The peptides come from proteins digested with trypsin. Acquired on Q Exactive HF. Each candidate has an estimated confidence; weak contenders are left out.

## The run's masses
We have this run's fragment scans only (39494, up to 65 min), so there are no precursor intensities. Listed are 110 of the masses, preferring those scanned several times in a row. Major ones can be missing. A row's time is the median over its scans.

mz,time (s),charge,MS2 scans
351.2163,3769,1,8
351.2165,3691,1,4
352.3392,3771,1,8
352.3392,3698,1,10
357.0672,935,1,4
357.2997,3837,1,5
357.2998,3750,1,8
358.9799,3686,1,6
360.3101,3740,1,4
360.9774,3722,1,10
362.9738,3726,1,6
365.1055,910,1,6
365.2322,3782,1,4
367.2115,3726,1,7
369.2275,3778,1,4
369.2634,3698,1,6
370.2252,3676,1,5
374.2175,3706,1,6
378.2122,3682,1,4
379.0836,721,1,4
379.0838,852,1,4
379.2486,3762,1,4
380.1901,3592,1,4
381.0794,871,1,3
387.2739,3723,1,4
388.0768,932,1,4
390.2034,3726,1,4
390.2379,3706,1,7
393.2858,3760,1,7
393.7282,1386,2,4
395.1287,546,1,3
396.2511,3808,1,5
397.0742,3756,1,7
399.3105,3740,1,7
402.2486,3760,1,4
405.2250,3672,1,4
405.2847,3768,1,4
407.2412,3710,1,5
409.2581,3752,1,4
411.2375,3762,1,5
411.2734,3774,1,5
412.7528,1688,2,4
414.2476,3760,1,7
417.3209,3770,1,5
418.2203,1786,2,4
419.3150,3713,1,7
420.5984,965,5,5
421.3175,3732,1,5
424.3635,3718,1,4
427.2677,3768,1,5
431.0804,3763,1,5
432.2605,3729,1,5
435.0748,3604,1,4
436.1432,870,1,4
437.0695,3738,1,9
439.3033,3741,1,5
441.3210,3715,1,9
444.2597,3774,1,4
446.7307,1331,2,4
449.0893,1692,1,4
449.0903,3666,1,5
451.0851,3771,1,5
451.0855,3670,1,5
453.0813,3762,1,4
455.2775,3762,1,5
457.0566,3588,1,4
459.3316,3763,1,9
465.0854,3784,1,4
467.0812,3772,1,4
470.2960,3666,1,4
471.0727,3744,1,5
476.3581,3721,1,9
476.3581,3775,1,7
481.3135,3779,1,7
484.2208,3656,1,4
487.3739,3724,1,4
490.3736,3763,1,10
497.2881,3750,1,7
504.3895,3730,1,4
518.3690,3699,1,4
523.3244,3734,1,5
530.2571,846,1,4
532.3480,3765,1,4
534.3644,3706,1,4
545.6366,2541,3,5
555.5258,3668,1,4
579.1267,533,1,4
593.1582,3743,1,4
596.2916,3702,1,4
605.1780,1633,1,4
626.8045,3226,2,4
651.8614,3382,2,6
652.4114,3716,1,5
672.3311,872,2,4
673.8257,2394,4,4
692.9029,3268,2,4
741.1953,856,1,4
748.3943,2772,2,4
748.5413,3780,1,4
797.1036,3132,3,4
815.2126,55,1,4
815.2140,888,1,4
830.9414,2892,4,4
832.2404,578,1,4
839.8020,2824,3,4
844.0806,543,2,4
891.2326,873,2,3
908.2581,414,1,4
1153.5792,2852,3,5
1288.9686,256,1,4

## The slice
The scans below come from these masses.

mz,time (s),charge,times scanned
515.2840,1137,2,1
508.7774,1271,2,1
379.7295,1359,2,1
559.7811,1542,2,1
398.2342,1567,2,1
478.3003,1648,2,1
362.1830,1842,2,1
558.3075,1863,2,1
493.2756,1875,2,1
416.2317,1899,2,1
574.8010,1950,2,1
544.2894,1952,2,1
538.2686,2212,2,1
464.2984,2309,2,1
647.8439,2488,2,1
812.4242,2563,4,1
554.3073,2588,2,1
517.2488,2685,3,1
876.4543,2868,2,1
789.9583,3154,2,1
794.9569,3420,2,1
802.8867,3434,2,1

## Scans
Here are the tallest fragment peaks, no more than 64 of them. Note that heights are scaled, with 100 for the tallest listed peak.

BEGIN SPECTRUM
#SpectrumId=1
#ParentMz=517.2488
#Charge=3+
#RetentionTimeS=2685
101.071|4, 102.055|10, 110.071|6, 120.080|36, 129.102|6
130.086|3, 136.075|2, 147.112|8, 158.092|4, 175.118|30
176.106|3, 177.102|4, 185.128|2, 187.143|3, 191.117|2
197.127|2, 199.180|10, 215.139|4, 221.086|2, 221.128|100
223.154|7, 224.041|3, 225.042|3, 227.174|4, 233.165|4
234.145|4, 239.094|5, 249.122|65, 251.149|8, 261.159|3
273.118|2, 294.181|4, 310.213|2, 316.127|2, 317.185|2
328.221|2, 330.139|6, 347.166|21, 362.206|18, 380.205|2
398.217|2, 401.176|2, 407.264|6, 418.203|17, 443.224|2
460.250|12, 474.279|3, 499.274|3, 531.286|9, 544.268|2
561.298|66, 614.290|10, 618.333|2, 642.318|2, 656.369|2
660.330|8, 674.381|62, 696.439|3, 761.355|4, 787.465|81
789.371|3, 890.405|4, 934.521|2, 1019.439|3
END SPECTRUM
Proposed peptide: HIFTDFEELAGDR
Reliability: confident
Ions assigned:
| m/z | ion |
|---|---|
| 102.055 | imm E |
| 110.071 | imm H |
| 120.080 | imm F |
| 158.092 | y1-NH3 |
| 175.118 | y1 |
| 223.154 | a2 |
| 251.149 | b2 |
| 273.118 | y2-NH3 |
| 330.139 | y3-NH3 |
| 347.166 | y3 |
| 362.206 | internal IFT |
| 380.205 | b3-H2O |
| 398.217 | b3 |
| 401.176 | y4-NH3 |
| 418.203 | y4 |
| 531.286 | y5 |
| 614.290 | b5 |
| 642.318 | y6-H2O |
| 660.330 | y6 |
| 761.355 | b6 |
| 789.371 | y7 |
| 890.405 | b7 |
| 1019.439 | b8 |

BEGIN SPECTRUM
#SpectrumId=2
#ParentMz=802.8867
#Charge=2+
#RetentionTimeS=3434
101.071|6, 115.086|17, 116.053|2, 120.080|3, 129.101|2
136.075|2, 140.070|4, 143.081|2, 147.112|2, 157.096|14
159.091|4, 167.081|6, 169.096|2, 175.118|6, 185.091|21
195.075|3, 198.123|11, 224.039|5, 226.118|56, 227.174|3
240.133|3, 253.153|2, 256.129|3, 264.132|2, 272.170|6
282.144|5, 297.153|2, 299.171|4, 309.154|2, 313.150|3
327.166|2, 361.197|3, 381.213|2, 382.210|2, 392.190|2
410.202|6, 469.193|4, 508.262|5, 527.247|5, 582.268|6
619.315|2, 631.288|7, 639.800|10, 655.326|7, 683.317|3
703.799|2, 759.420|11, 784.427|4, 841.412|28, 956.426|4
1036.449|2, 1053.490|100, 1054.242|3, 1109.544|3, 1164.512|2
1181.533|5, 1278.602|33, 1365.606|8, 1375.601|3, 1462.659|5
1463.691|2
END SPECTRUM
Proposed peptide: AAPSPQPDWFFWR
Reliability: confident
Ions assigned:
| m/z | ion |
|---|---|
| 101.071 | imm Q |
| 115.086 | a2 |
| 120.080 | imm F |
| 143.081 | b2 |
| 157.096 | internal PS-CO |
| 159.091 | imm W |
| 167.081 | internal PS-H2O |
| 169.096 | internal AP |
| 175.118 | y1 |
| 185.091 | internal PS |
| 198.123 | internal PQ-CO |
| 226.118 | internal PQ |
| 240.133 | b3 |
| 256.129 | internal APS |
| 264.132 | internal PSP-H2O |
| 282.144 | internal PSP |
| 299.171 | a4 |
| 309.154 | b4-H2O |
| 313.150 | internal SPQ |
| 327.166 | b4 |
| 361.197 | y2 |
| 410.202 | internal PSPQ |
| 508.262 | y3 |
| 527.247 | y7++ |
| 582.268 | y8-H2O++ |
| 631.288 | y9-NH3++ |
| 639.800 | y9++ |
| 655.326 | y4 |
| 683.317 | y10++ |
| 841.412 | y5 |
| 956.426 | y6 |
| 1036.449 | y7-NH3 |
| 1053.490 | y7 |
| 1164.512 | y8-NH3 |
| 1181.533 | y8 |
| 1278.602 | y9 |

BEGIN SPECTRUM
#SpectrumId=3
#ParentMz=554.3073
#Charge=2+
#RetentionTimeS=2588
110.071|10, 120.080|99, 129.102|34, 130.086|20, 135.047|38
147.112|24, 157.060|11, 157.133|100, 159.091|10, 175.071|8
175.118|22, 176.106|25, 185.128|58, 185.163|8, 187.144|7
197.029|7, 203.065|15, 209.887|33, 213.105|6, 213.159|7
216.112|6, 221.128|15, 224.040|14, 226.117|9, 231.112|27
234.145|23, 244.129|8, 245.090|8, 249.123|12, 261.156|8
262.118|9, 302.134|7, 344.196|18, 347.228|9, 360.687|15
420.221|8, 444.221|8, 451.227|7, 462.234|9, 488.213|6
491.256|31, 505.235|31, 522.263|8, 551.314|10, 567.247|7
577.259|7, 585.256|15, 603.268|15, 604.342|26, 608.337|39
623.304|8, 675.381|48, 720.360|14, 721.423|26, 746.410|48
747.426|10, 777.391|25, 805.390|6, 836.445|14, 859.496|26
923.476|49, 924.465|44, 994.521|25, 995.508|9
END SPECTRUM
Proposed peptide: LASDLGGFLSK
Reliability: confident
Ions assigned:
| m/z | ion |
|---|---|
| 120.080 | imm F |
| 129.102 | y1-H2O |
| 130.086 | y1-NH3 |
| 147.112 | y1 |
| 157.133 | a2 |
| 185.128 | b2 |
| 234.145 | y2 |
| 262.118 | internal GGF |
| 347.228 | y3 |
| 551.314 | y5 |
| 608.337 | y6 |
| 721.423 | y7 |
| 836.445 | y8 |
| 923.476 | y9 |
| 994.521 | y10 |

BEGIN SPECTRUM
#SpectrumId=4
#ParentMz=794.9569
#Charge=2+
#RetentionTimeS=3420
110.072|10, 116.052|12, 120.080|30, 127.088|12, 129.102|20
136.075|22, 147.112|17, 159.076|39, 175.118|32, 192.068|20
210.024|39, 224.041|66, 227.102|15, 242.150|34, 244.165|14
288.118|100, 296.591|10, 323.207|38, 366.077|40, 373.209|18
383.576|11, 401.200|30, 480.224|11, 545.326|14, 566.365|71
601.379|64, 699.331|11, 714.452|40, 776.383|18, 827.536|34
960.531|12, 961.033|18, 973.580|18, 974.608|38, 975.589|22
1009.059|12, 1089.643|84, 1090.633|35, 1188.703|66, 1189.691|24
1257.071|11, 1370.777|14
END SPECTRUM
Proposed peptide: TGEIVDFLLGQIKR
Reliability: confident
Ions assigned:
| m/z | ion |
|---|---|
| 120.080 | imm F |
| 159.076 | b2 |
| 175.118 | y1 |
| 242.150 | internal QI |
| 288.118 | b3 |
| 373.209 | a4 |
| 401.200 | b4 |
| 545.326 | y9++ |
| 601.379 | y5 |
| 714.452 | y6 |
| 827.536 | y7 |
| 974.608 | y8 |
| 1089.643 | y9 |
| 1188.703 | y10 |

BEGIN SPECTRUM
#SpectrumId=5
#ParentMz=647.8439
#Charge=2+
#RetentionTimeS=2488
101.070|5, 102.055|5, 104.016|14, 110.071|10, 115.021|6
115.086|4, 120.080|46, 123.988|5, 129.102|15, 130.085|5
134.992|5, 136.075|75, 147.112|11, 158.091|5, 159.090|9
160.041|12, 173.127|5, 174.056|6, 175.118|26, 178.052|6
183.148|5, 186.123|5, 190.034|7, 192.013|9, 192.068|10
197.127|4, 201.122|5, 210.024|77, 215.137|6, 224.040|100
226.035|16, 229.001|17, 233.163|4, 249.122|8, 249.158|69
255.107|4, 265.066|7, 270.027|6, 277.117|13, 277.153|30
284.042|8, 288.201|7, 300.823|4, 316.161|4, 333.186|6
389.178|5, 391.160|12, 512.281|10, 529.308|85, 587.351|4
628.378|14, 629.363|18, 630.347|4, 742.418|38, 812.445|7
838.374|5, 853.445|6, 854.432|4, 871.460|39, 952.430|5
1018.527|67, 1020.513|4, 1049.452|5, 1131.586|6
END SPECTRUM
Proposed peptide: YLFENVPVGTR
Reliability: confident
Ions assigned:
| m/z | ion |
|---|---|
| 102.055 | imm E |
| 120.080 | imm F |
| 136.075 | imm Y |
| 158.091 | y1-NH3 |
| 175.118 | y1 |
| 197.127 | internal VP |
| 249.122 | internal FE-CO |
| 249.158 | a2 |
| 277.117 | internal FE |
| 277.153 | b2 |
| 316.161 | y3-NH3 |
| 333.186 | y3 |
| 391.160 | internal FEN |
| 512.281 | y5-NH3 |
| 529.308 | y5 |
| 628.378 | y6 |
| 742.418 | y7 |
| 853.445 | y8-H2O |
| 854.432 | y8-NH3 |
| 871.460 | y8 |
| 1018.527 | y9 |

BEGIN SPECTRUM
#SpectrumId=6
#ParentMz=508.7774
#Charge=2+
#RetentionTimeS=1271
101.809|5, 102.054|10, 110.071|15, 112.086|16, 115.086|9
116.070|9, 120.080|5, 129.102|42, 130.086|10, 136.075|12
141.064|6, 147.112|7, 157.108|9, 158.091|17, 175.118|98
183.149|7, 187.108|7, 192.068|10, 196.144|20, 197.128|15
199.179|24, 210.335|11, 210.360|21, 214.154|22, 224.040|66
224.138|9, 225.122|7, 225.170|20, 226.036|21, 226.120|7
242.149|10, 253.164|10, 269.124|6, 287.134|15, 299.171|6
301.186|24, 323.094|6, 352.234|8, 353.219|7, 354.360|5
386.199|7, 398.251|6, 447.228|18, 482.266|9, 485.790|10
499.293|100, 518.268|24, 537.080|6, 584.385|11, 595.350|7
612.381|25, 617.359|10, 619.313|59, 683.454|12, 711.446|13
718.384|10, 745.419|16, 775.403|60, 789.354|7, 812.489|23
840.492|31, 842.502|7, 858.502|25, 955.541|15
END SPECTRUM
Proposed peptide: QLGVTAGASGR
Reliability: confident
Ions assigned:
| m/z | ion |
|---|---|
| 112.086 | imm R-NH3 |
| 157.108 | y1-H2O |
| 158.091 | y1-NH3 |
| 175.118 | y1 |
| 214.154 | a2 |
| 224.138 | b2-H2O |
| 225.122 | b2-NH3 |
| 242.149 | b2 |
| 287.134 | internal AGAS |
| 299.171 | b3 |
| 447.228 | y5 |
| 482.266 | b5-NH3 |
| 518.268 | y6 |
| 619.313 | y7 |
| 718.384 | y8 |
| 775.403 | y9 |
Likely also present: RLQTIVER, charge 2, m/z 507.81; its peaks: b3 398.251, b4 499.293, b5 612.381, y5 617.359, b6 711.446, y6 745.419, b7 840.492, y7 858.502

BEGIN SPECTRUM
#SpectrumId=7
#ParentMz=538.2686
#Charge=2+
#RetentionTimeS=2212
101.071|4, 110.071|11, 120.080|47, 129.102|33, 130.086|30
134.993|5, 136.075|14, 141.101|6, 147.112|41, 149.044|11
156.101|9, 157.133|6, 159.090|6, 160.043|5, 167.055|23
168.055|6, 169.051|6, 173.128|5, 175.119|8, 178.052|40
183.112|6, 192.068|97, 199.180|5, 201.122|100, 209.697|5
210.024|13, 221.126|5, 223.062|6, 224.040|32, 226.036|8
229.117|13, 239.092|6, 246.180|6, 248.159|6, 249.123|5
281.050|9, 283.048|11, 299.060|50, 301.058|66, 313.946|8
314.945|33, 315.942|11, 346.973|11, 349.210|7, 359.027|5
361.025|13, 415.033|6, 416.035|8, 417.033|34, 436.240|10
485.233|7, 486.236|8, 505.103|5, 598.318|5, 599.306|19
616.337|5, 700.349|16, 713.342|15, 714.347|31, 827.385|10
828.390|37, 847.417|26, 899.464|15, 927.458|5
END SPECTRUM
Proposed peptide: DIFTYSTTK
Reliability: confident
Ions assigned:
| m/z | ion |
|---|---|
| 120.080 | imm F |
| 129.102 | y1-H2O |
| 130.086 | y1-NH3 |
| 136.075 | imm Y |
| 147.112 | y1 |
| 201.122 | a2 |
| 229.117 | b2 |
| 248.159 | y2 |
| 349.210 | y3 |
| 436.240 | y4 |
| 599.306 | y5 |
| 700.349 | y6 |
| 847.417 | y7 |

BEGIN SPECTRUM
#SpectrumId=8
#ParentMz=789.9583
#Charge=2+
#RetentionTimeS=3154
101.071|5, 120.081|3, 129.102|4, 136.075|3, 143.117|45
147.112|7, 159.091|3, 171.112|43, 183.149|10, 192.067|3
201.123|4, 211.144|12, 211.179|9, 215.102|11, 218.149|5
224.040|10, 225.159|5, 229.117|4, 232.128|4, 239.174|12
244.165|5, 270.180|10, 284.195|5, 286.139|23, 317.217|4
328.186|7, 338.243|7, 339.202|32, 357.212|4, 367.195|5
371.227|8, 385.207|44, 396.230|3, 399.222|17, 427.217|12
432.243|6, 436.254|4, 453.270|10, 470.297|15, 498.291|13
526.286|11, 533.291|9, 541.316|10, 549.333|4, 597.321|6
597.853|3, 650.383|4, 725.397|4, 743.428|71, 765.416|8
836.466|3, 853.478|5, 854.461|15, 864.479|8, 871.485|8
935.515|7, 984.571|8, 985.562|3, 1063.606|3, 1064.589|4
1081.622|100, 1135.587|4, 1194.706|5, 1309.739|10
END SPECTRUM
Proposed peptide: GIVDLPLQPLTDVAK
Reliability: confident
Ions assigned:
| m/z | ion |
|---|---|
| 101.071 | imm Q |
| 129.102 | y1-H2O |
| 143.117 | a2 |
| 147.112 | y1 |
| 171.112 | b2 |
| 183.149 | internal LP-CO |
| 201.123 | y2-NH3 |
| 211.144 | internal LP |
| 215.102 | internal VD |
| 218.149 | y2 |
| 229.117 | internal DL |
| 270.180 | b3 |
| 286.139 | internal DVA |
| 317.217 | y3 |
| 328.186 | internal IVD |
| 339.202 | internal PLQ |
| 357.212 | a4 |
| 367.195 | b4-H2O |
| 385.207 | b4 |
| 427.217 | internal PLTD |
| 432.243 | y4 |
| 436.254 | internal PLQP |
| 470.297 | a5 |
| 498.291 | b5 |
| 526.286 | internal PLTDV |
| 533.291 | y5 |
| 541.316 | y10++ |
| 597.321 | internal PLTDVA |
| 597.853 | y11++ |
| 650.383 | internal PLQPLT |
| 743.428 | y7 |
| 853.478 | y8-H2O |
| 854.461 | y8-NH3 |
| 871.485 | y8 |
| 984.571 | y9 |
| 1063.606 | y10-H2O |
| 1064.589 | y10-NH3 |
| 1081.622 | y10 |
| 1194.706 | y11 |
| 1309.739 | y12 |

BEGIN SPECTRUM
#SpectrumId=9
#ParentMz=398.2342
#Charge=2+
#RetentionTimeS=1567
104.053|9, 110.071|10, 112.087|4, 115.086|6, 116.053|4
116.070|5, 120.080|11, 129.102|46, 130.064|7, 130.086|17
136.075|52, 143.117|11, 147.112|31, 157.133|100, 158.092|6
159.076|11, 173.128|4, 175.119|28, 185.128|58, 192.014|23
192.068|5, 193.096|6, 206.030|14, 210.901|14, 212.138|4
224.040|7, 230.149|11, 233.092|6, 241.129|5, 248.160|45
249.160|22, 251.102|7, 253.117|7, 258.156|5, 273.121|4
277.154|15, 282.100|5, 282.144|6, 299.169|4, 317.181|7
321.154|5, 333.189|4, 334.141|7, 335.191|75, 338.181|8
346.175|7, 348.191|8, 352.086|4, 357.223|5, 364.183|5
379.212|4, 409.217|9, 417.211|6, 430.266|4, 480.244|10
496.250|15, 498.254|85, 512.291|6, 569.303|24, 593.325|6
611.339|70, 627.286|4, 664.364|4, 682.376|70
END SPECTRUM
Proposed peptide: LAIYSTK
Reliability: confident
Ions assigned:
| m/z | ion |
|---|---|
| 129.102 | y1-H2O |
| 130.086 | y1-NH3 |
| 136.075 | imm Y |
| 147.112 | y1 |
| 157.133 | a2 |
| 185.128 | b2 |
| 230.149 | y2-H2O |
| 233.092 | internal YS-H2O |
| 248.160 | y2 |
| 249.160 | internal IY-CO |
| 251.102 | internal YS |
| 277.154 | internal IY |
| 317.181 | y3-H2O |
| 335.191 | y3 |
| 346.175 | internal IYS-H2O |
| 348.191 | internal AIY |
| 364.183 | internal IYS |
| 480.244 | y4-H2O |
| 498.254 | y4 |
| 593.325 | y5-H2O |
| 611.339 | y5 |
| 664.364 | y6-H2O |
| 682.376 | y6 |
Likely also present: TRVPDMSAYR, charge 3, m/z 399.20; its peaks: y1 175.119, b2 258.156, y2 338.181, b3 357.223, y3 409.217, y4 496.250, b5 569.303, y5 627.286

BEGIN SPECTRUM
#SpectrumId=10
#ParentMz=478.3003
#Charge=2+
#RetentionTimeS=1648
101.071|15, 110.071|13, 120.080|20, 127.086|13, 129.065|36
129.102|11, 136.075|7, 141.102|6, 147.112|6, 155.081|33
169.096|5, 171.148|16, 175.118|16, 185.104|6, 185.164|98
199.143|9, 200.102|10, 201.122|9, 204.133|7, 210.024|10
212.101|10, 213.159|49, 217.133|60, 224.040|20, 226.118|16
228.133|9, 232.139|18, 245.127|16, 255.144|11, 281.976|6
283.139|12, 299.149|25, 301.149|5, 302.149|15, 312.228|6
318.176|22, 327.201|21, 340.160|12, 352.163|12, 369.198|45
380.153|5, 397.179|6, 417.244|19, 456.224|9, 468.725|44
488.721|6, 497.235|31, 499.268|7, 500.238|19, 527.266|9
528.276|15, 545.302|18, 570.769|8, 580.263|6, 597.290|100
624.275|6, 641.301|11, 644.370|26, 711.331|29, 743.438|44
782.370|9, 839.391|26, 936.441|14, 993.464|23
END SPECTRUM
Proposed peptide: LVVVQVNGK
Reliability: confident
Ions assigned:
| m/z | ion |
|---|---|
| 101.071 | imm Q |
| 129.102 | y1-H2O |
| 147.112 | y1 |
| 185.164 | a2 |
| 204.133 | y2 |
| 213.159 | b2 |
| 301.149 | y3-NH3 |
| 312.228 | b3 |
| 318.176 | y3 |
| 327.201 | internal VVQ |
| 417.244 | y4 |
| 528.276 | y5-NH3 |
| 545.302 | y5 |
| 644.370 | y6 |
| 743.438 | y7 |

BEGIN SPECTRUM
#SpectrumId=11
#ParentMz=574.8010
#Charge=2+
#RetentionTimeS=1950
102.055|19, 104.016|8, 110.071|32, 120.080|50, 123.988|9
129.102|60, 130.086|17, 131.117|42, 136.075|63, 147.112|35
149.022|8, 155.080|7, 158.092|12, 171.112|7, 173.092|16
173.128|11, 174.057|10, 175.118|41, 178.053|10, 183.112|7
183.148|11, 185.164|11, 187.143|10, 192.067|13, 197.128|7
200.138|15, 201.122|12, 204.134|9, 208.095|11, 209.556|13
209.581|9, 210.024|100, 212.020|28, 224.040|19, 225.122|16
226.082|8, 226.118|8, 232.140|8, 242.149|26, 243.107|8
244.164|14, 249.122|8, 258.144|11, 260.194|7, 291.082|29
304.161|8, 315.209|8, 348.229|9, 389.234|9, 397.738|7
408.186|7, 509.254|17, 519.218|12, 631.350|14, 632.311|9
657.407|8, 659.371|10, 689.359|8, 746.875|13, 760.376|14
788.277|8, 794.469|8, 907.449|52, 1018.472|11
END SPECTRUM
Proposed peptide: LQFENQLEK
Reliability: fairly confident
Ions assigned:
| m/z | ion |
|---|---|
| 102.055 | imm E |
| 120.080 | imm F |
| 129.102 | y1-H2O |
| 130.086 | y1-NH3 |
| 147.112 | y1 |
| 225.122 | b2-NH3 |
| 242.149 | b2 |
| 258.144 | y2-H2O |
| 389.234 | y3 |
| 509.254 | y8-H2O++ |
| 519.218 | internal QFEN |
| 631.350 | y5 |
| 632.311 | b5 |
| 760.376 | b6 |
| 907.449 | y7 |
| 1018.472 | y8-NH3 |

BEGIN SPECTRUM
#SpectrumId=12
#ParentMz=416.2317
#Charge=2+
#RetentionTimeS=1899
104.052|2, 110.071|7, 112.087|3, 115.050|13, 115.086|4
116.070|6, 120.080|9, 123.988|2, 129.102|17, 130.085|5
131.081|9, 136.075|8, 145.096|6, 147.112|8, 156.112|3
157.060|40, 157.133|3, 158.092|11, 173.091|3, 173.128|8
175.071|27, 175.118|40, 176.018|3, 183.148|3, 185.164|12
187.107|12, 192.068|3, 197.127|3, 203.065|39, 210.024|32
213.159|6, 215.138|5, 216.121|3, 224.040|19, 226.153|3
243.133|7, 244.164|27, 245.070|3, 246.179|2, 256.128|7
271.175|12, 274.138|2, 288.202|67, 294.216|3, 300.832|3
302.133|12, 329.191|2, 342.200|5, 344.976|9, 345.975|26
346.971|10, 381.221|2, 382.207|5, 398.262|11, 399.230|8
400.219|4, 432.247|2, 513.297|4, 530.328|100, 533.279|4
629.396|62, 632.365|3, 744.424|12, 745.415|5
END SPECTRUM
Proposed peptide: SDVLEIR
Reliability: fairly confident
Ions assigned:
| m/z | ion |
|---|---|
| 112.087 | imm R-NH3 |
| 158.092 | y1-NH3 |
| 175.071 | a2 |
| 175.118 | y1 |
| 185.164 | internal VL-CO |
| 203.065 | b2 |
| 213.159 | internal VL |
| 215.138 | internal LE-CO |
| 243.133 | internal LE |
| 271.175 | y2-NH3 |
| 274.138 | a3 |
| 288.202 | y2 |
| 302.133 | b3 |
| 342.200 | internal VLE |
| 399.230 | y3-H2O |
| 400.219 | y3-NH3 |
| 513.297 | y4-NH3 |
| 530.328 | y4 |
| 629.396 | y5 |
| 744.424 | y6 |

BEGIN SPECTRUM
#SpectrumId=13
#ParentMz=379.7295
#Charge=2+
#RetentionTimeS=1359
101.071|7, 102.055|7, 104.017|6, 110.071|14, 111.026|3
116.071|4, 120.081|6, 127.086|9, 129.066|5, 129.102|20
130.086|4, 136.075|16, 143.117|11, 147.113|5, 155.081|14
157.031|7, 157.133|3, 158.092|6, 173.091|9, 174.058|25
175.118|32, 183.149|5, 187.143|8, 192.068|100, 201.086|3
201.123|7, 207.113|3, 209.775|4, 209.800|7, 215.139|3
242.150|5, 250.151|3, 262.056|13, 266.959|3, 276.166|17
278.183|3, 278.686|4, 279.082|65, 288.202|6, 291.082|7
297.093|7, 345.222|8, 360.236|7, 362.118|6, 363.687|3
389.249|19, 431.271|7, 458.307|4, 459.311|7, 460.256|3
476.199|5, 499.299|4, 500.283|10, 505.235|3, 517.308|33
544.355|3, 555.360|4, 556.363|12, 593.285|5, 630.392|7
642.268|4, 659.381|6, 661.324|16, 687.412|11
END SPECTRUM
Proposed peptide: AGLQTIR
Reliability: fairly confident
Ions assigned:
| m/z | ion |
|---|---|
| 101.071 | a2 |
| 129.066 | b2 |
| 158.092 | y1-NH3 |
| 175.118 | y1 |
| 242.150 | b3 |
| 250.151 | y4-H2O++ |
| 288.202 | y2 |
| 389.249 | y3 |
| 499.299 | y4-H2O |
| 500.283 | y4-NH3 |
| 517.308 | y4 |
| 630.392 | y5 |
| 687.412 | y6 |

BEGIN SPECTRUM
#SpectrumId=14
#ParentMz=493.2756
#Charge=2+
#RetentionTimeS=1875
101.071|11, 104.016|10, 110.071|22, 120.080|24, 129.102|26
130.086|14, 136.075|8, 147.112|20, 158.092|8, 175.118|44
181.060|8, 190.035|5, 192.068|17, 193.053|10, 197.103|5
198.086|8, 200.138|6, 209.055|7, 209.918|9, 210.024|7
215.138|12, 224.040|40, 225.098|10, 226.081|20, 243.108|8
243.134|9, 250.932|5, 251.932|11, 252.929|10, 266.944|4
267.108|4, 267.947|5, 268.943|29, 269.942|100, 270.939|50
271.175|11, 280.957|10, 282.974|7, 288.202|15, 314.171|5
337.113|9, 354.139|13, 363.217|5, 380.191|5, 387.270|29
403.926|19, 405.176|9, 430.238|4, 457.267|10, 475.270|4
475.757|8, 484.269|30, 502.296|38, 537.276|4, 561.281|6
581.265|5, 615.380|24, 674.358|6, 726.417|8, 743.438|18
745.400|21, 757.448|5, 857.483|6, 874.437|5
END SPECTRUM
Proposed peptide: QNQLDVLR
Reliability: confident
Ions assigned:
| m/z | ion |
|---|---|
| 101.071 | a1 |
| 158.092 | y1-NH3 |
| 175.118 | y1 |
| 225.098 | b2-H2O |
| 226.081 | b2-NH3 |
| 243.108 | b2 |
| 271.175 | y2-NH3 |
| 288.202 | y2 |
| 354.139 | b3-NH3 |
| 363.217 | y6-H2O++ |
| 387.270 | y3 |
| 484.269 | precursor-H2O++ |
| 502.296 | y4 |
| 581.265 | b5-H2O |
| 615.380 | y5 |
| 726.417 | y6-NH3 |
| 743.438 | y6 |
| 857.483 | y7 |

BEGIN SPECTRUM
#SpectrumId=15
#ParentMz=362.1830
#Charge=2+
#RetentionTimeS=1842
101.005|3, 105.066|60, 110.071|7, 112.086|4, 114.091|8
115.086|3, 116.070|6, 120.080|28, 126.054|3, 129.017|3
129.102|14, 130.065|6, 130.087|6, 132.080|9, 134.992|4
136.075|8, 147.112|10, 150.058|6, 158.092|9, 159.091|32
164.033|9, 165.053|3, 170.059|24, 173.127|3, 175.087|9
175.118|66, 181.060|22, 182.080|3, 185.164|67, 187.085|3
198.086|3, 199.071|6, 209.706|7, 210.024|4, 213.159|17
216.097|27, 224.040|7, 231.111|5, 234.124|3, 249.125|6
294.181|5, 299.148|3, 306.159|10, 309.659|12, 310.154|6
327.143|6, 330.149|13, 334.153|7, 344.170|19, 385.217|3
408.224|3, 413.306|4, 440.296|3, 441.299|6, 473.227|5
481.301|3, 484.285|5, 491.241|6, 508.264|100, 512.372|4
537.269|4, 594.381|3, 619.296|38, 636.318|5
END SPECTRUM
Proposed peptide: none found

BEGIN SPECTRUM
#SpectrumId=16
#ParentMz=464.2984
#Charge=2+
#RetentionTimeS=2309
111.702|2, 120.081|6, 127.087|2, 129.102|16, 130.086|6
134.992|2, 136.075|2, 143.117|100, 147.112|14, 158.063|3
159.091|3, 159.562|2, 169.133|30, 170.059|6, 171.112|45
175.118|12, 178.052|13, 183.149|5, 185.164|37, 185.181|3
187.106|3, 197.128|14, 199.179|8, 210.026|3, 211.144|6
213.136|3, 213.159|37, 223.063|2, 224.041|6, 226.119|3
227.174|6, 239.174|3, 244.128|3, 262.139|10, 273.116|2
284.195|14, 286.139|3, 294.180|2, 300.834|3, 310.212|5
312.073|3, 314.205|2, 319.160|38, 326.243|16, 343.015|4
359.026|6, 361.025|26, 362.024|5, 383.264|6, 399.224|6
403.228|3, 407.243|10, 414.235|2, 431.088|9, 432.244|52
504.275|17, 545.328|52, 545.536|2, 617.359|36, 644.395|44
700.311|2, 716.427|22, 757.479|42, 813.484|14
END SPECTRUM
Proposed peptide: AVIVILGDK
Reliability: confident
Ions assigned:
| m/z | ion |
|---|---|
| 129.102 | y1-H2O |
| 130.086 | y1-NH3 |
| 143.117 | a2 |
| 147.112 | y1 |
| 171.112 | b2 |
| 185.164 | internal VI-CO |
| 199.179 | internal IL-CO |
| 213.159 | internal VI |
| 227.174 | internal IL |
| 244.128 | y2-H2O |
| 262.139 | y2 |
| 284.195 | b3 |
| 286.139 | internal LGD |
| 319.160 | y3 |
| 326.243 | internal IVI |
| 383.264 | b4 |
| 399.224 | internal ILGD |
| 414.235 | y4-H2O |
| 432.244 | y4 |
| 545.328 | y5 |
| 644.395 | y6 |
| 757.479 | y7 |
Likely also present: IPVITLDR, charge 2, m/z 463.79; its peaks: y1 175.118, b2 211.144, b3 310.212, y3 403.228, y4 504.275, y5 617.359, y6 716.427, y7 813.484

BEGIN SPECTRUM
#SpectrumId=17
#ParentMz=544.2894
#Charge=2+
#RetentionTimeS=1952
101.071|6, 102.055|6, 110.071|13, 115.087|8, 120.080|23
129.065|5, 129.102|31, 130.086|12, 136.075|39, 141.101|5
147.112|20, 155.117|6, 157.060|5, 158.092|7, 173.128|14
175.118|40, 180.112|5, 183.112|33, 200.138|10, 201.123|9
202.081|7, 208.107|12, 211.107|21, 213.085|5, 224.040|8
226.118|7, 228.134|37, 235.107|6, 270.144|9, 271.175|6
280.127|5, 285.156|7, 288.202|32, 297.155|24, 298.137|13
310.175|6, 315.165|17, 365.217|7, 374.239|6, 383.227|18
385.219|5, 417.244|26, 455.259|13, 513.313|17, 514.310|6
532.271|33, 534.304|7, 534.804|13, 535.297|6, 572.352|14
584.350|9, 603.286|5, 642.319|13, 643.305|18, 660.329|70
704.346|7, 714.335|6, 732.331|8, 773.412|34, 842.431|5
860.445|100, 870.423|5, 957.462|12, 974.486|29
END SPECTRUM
Proposed peptide: LNSLQDELR
Reliability: confident
Ions assigned:
| m/z | ion |
|---|---|
| 101.071 | imm Q |
| 102.055 | imm E |
| 158.092 | y1-NH3 |
| 173.128 | internal SL-CO |
| 175.118 | y1 |
| 183.112 | internal SL-H2O |
| 200.138 | a2 |
| 201.123 | internal SL |
| 202.081 | internal NS |
| 211.107 | b2-NH3 |
| 228.134 | b2 |
| 271.175 | y2-NH3 |
| 288.202 | y2 |
| 297.155 | b3-H2O |
| 298.137 | b3-NH3 |
| 315.165 | b3 |
| 417.244 | y3 |
| 532.271 | y4 |
| 642.319 | y5-H2O |
| 643.305 | y5-NH3 |
| 660.329 | y5 |
| 773.412 | y6 |
| 842.431 | y7-H2O |
| 860.445 | y7 |
| 957.462 | y8-NH3 |
| 974.486 | y8 |

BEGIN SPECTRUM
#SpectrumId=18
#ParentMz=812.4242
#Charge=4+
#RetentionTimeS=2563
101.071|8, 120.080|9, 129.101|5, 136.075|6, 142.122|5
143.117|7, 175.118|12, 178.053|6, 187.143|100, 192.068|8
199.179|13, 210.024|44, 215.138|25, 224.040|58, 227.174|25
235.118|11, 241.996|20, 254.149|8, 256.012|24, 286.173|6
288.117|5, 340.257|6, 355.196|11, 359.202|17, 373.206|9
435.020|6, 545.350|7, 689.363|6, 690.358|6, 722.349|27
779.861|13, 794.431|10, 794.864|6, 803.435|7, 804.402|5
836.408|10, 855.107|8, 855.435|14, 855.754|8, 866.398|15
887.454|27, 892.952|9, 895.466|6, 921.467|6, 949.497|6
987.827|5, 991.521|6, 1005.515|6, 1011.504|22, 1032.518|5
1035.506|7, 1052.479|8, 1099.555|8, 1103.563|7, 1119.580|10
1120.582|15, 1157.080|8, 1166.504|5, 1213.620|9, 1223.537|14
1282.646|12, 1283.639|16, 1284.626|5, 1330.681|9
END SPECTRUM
Proposed peptide: TIASLTPHLDKGDILIDGGNTYYQDTIRR
Reliability: confident
Ions assigned:
| m/z | ion |
|---|---|
| 101.071 | imm Q |
| 136.075 | imm Y |
| 175.118 | y1 |
| 187.143 | a2 |
| 199.179 | internal IL-CO |
| 215.138 | b2 |
| 227.174 | internal IL |
| 235.118 | internal PH |
| 286.173 | b3 |
| 340.257 | internal ILI |
| 355.196 | b4-H2O |
| 373.206 | b4 |
| 545.350 | y4 |
| 722.349 | y12++ |
| 779.861 | y13++ |
| 803.435 | b8-H2O |
| 836.408 | y14++ |
| 855.107 | y22+++ |
| 855.435 | y22+++ 13C |
| 887.454 | y23+++ |
| 892.952 | y15++ |
| 949.497 | y16++ |
| 987.827 | y26+++ |
| 1011.504 | y27+++ |
| 1035.506 | y18++ |
| 1099.555 | y19++ |
| 1157.080 | y20++ |
| 1213.620 | y21++ |
| 1330.681 | y23++ |

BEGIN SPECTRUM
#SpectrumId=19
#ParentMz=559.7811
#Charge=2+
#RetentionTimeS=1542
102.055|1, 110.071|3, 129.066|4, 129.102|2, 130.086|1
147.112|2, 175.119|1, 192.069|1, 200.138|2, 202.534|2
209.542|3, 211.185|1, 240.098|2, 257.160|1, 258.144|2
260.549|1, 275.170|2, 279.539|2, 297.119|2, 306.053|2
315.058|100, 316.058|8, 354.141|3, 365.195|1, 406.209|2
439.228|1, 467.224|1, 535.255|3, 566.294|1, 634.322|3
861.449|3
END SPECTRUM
Proposed peptide: EQGGLVEMQK
Reliability: confident
Ions assigned:
| m/z | ion |
|---|---|
| 102.055 | a1 |
| 129.102 | y1-H2O |
| 130.086 | y1-NH3 |
| 147.112 | y1 |
| 240.098 | b2-H2O |
| 257.160 | y2-H2O |
| 258.144 | y2-NH3 |
| 275.170 | y2 |
| 297.119 | b3-H2O |
| 354.141 | b4-H2O |
| 406.209 | y3 |
| 467.224 | b5-H2O |
| 535.255 | y4 |
| 566.294 | b6-H2O |
| 634.322 | y5 |
| 861.449 | y8 |

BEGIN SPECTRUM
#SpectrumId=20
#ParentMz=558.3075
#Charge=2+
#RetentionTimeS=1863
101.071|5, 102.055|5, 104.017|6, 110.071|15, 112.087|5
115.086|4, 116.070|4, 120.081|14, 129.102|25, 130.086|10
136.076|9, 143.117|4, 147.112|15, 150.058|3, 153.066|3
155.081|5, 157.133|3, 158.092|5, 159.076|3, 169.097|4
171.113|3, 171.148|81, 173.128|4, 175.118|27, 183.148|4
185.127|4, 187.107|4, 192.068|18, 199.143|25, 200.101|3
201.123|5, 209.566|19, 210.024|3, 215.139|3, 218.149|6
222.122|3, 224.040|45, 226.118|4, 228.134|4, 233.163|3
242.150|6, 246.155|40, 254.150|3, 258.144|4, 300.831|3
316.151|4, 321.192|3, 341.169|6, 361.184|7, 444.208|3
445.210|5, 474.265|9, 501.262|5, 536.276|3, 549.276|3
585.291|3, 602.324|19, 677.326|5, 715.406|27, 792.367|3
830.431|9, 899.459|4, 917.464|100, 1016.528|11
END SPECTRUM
Proposed peptide: VVSDLQLDAR
Reliability: confident
Ions assigned:
| m/z | ion |
|---|---|
| 101.071 | imm Q |
| 112.087 | imm R-NH3 |
| 158.092 | y1-NH3 |
| 169.097 | internal VS-H2O |
| 171.148 | a2 |
| 175.118 | y1 |
| 187.107 | internal VS |
| 199.143 | b2 |
| 242.150 | internal LQ |
| 246.155 | y2 |
| 316.151 | internal SDL |
| 361.184 | y3 |
| 444.208 | internal SDLQ |
| 474.265 | y4 |
| 585.291 | y5-NH3 |
| 602.324 | y5 |
| 715.406 | y6 |
| 830.431 | y7 |
| 899.459 | y8-H2O |
| 917.464 | y8 |
| 1016.528 | y9 |

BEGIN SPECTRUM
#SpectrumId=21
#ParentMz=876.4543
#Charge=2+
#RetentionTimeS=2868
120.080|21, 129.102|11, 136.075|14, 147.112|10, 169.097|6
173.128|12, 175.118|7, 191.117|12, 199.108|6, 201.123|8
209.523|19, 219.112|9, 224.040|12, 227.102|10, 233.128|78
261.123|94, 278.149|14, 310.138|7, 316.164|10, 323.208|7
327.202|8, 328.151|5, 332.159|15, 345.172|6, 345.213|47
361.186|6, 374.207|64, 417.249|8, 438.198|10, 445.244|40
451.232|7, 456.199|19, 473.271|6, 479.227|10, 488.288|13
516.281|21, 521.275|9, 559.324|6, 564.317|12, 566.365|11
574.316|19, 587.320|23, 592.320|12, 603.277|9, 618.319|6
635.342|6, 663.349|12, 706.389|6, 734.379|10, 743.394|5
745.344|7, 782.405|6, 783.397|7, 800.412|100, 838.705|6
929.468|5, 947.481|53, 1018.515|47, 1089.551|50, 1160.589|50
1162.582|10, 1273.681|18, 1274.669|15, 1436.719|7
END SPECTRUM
Proposed peptide: FAPYLAAAFPETQPTK
Reliability: confident
Ions assigned:
| m/z | ion |
|---|---|
| 120.080 | imm F |
| 129.102 | y1-H2O |
| 136.075 | imm Y |
| 147.112 | y1 |
| 169.097 | internal AP |
| 191.117 | a2 |
| 199.108 | internal PT |
| 219.112 | b2 |
| 227.102 | internal PE |
| 233.128 | internal PY-CO |
| 261.123 | internal PY |
| 310.138 | internal PET-H2O |
| 316.164 | b3 |
| 327.202 | y3-H2O |
| 328.151 | internal PET |
| 332.159 | internal APY |
| 345.213 | y3 |
| 361.186 | internal AAAF |
| 374.207 | internal PYL |
| 445.244 | internal APYL |
| 451.232 | a4 |
| 473.271 | y4 |
| 479.227 | b4 |
| 516.281 | internal PYLAA |
| 574.316 | y5 |
| 587.320 | internal PYLAAA |
| 663.349 | b6 |
| 706.389 | a7 |
| 734.379 | b7 |
| 782.405 | y7-H2O |
| 800.412 | y7 |
| 929.468 | y8-H2O |
| 947.481 | y8 |
| 1018.515 | y9 |
| 1089.551 | y10 |
| 1160.589 | y11 |
| 1273.681 | y12 |

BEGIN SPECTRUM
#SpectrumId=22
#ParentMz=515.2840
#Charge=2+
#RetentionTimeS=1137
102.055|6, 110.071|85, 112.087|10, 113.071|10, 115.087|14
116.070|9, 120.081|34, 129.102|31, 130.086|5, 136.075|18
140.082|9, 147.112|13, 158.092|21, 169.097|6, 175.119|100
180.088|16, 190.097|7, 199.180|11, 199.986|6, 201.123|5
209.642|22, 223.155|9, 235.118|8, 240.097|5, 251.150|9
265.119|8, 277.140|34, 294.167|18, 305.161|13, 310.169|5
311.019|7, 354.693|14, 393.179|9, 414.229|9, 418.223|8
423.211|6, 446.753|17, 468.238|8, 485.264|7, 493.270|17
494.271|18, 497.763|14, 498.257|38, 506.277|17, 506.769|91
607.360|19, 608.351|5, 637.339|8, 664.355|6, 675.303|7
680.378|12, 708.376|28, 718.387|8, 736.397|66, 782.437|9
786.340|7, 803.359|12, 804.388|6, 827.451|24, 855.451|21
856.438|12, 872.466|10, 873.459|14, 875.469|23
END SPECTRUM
Proposed peptide: HREITAFR
Reliability: confident
Ions assigned:
| m/z | ion |
|---|---|
| 102.055 | imm E |
| 110.071 | imm H |
| 112.087 | imm R-NH3 |
| 120.081 | imm F |
| 158.092 | y1-NH3 |
| 175.119 | y1 |
| 277.140 | b2-NH3 |
| 294.167 | b2 |
| 305.161 | y2-NH3 |
| 310.169 | b5-H2O++ |
| 354.693 | b6++ |
| 423.211 | b3 |
| 446.753 | y7++ |
| 494.271 | y4 |
| 506.277 | precursor-H2O++ |
| 506.769 | precursor-NH3++ |
| 607.360 | y5 |
| 637.339 | b5 |
| 708.376 | b6 |
| 718.387 | y6-H2O |
| 736.397 | y6 |
| 827.451 | a7 |
| 855.451 | b7 |
| 875.469 | y7-NH3 |

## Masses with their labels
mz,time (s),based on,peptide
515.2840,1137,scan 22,HREITAFR
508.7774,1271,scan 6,QLGVTAGASGR
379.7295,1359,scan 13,AGLQTIR
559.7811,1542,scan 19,EQGGLVEMQK
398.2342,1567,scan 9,LAIYSTK
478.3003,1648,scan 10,LVVVQVNGK
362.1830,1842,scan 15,unlabelled
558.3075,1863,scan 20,VVSDLQLDAR
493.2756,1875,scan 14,QNQLDVLR
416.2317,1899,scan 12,SDVLEIR
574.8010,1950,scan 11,LQFENQLEK
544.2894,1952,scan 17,LNSLQDELR
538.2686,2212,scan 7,DIFTYSTTK
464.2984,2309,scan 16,AVIVILGDK
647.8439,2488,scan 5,YLFENVPVGTR
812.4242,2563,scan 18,TIASLTPHLDKGDILIDGGNTYYQDTIRR
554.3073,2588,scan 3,LASDLGGFLSK
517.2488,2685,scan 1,HIFTDFEELAGDR
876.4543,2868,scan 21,FAPYLAAAFPETQPTK
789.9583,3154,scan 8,GIVDLPLQPLTDVAK
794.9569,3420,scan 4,TGEIVDFLLGQIKR
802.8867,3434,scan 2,AAPSPQPDWFFWR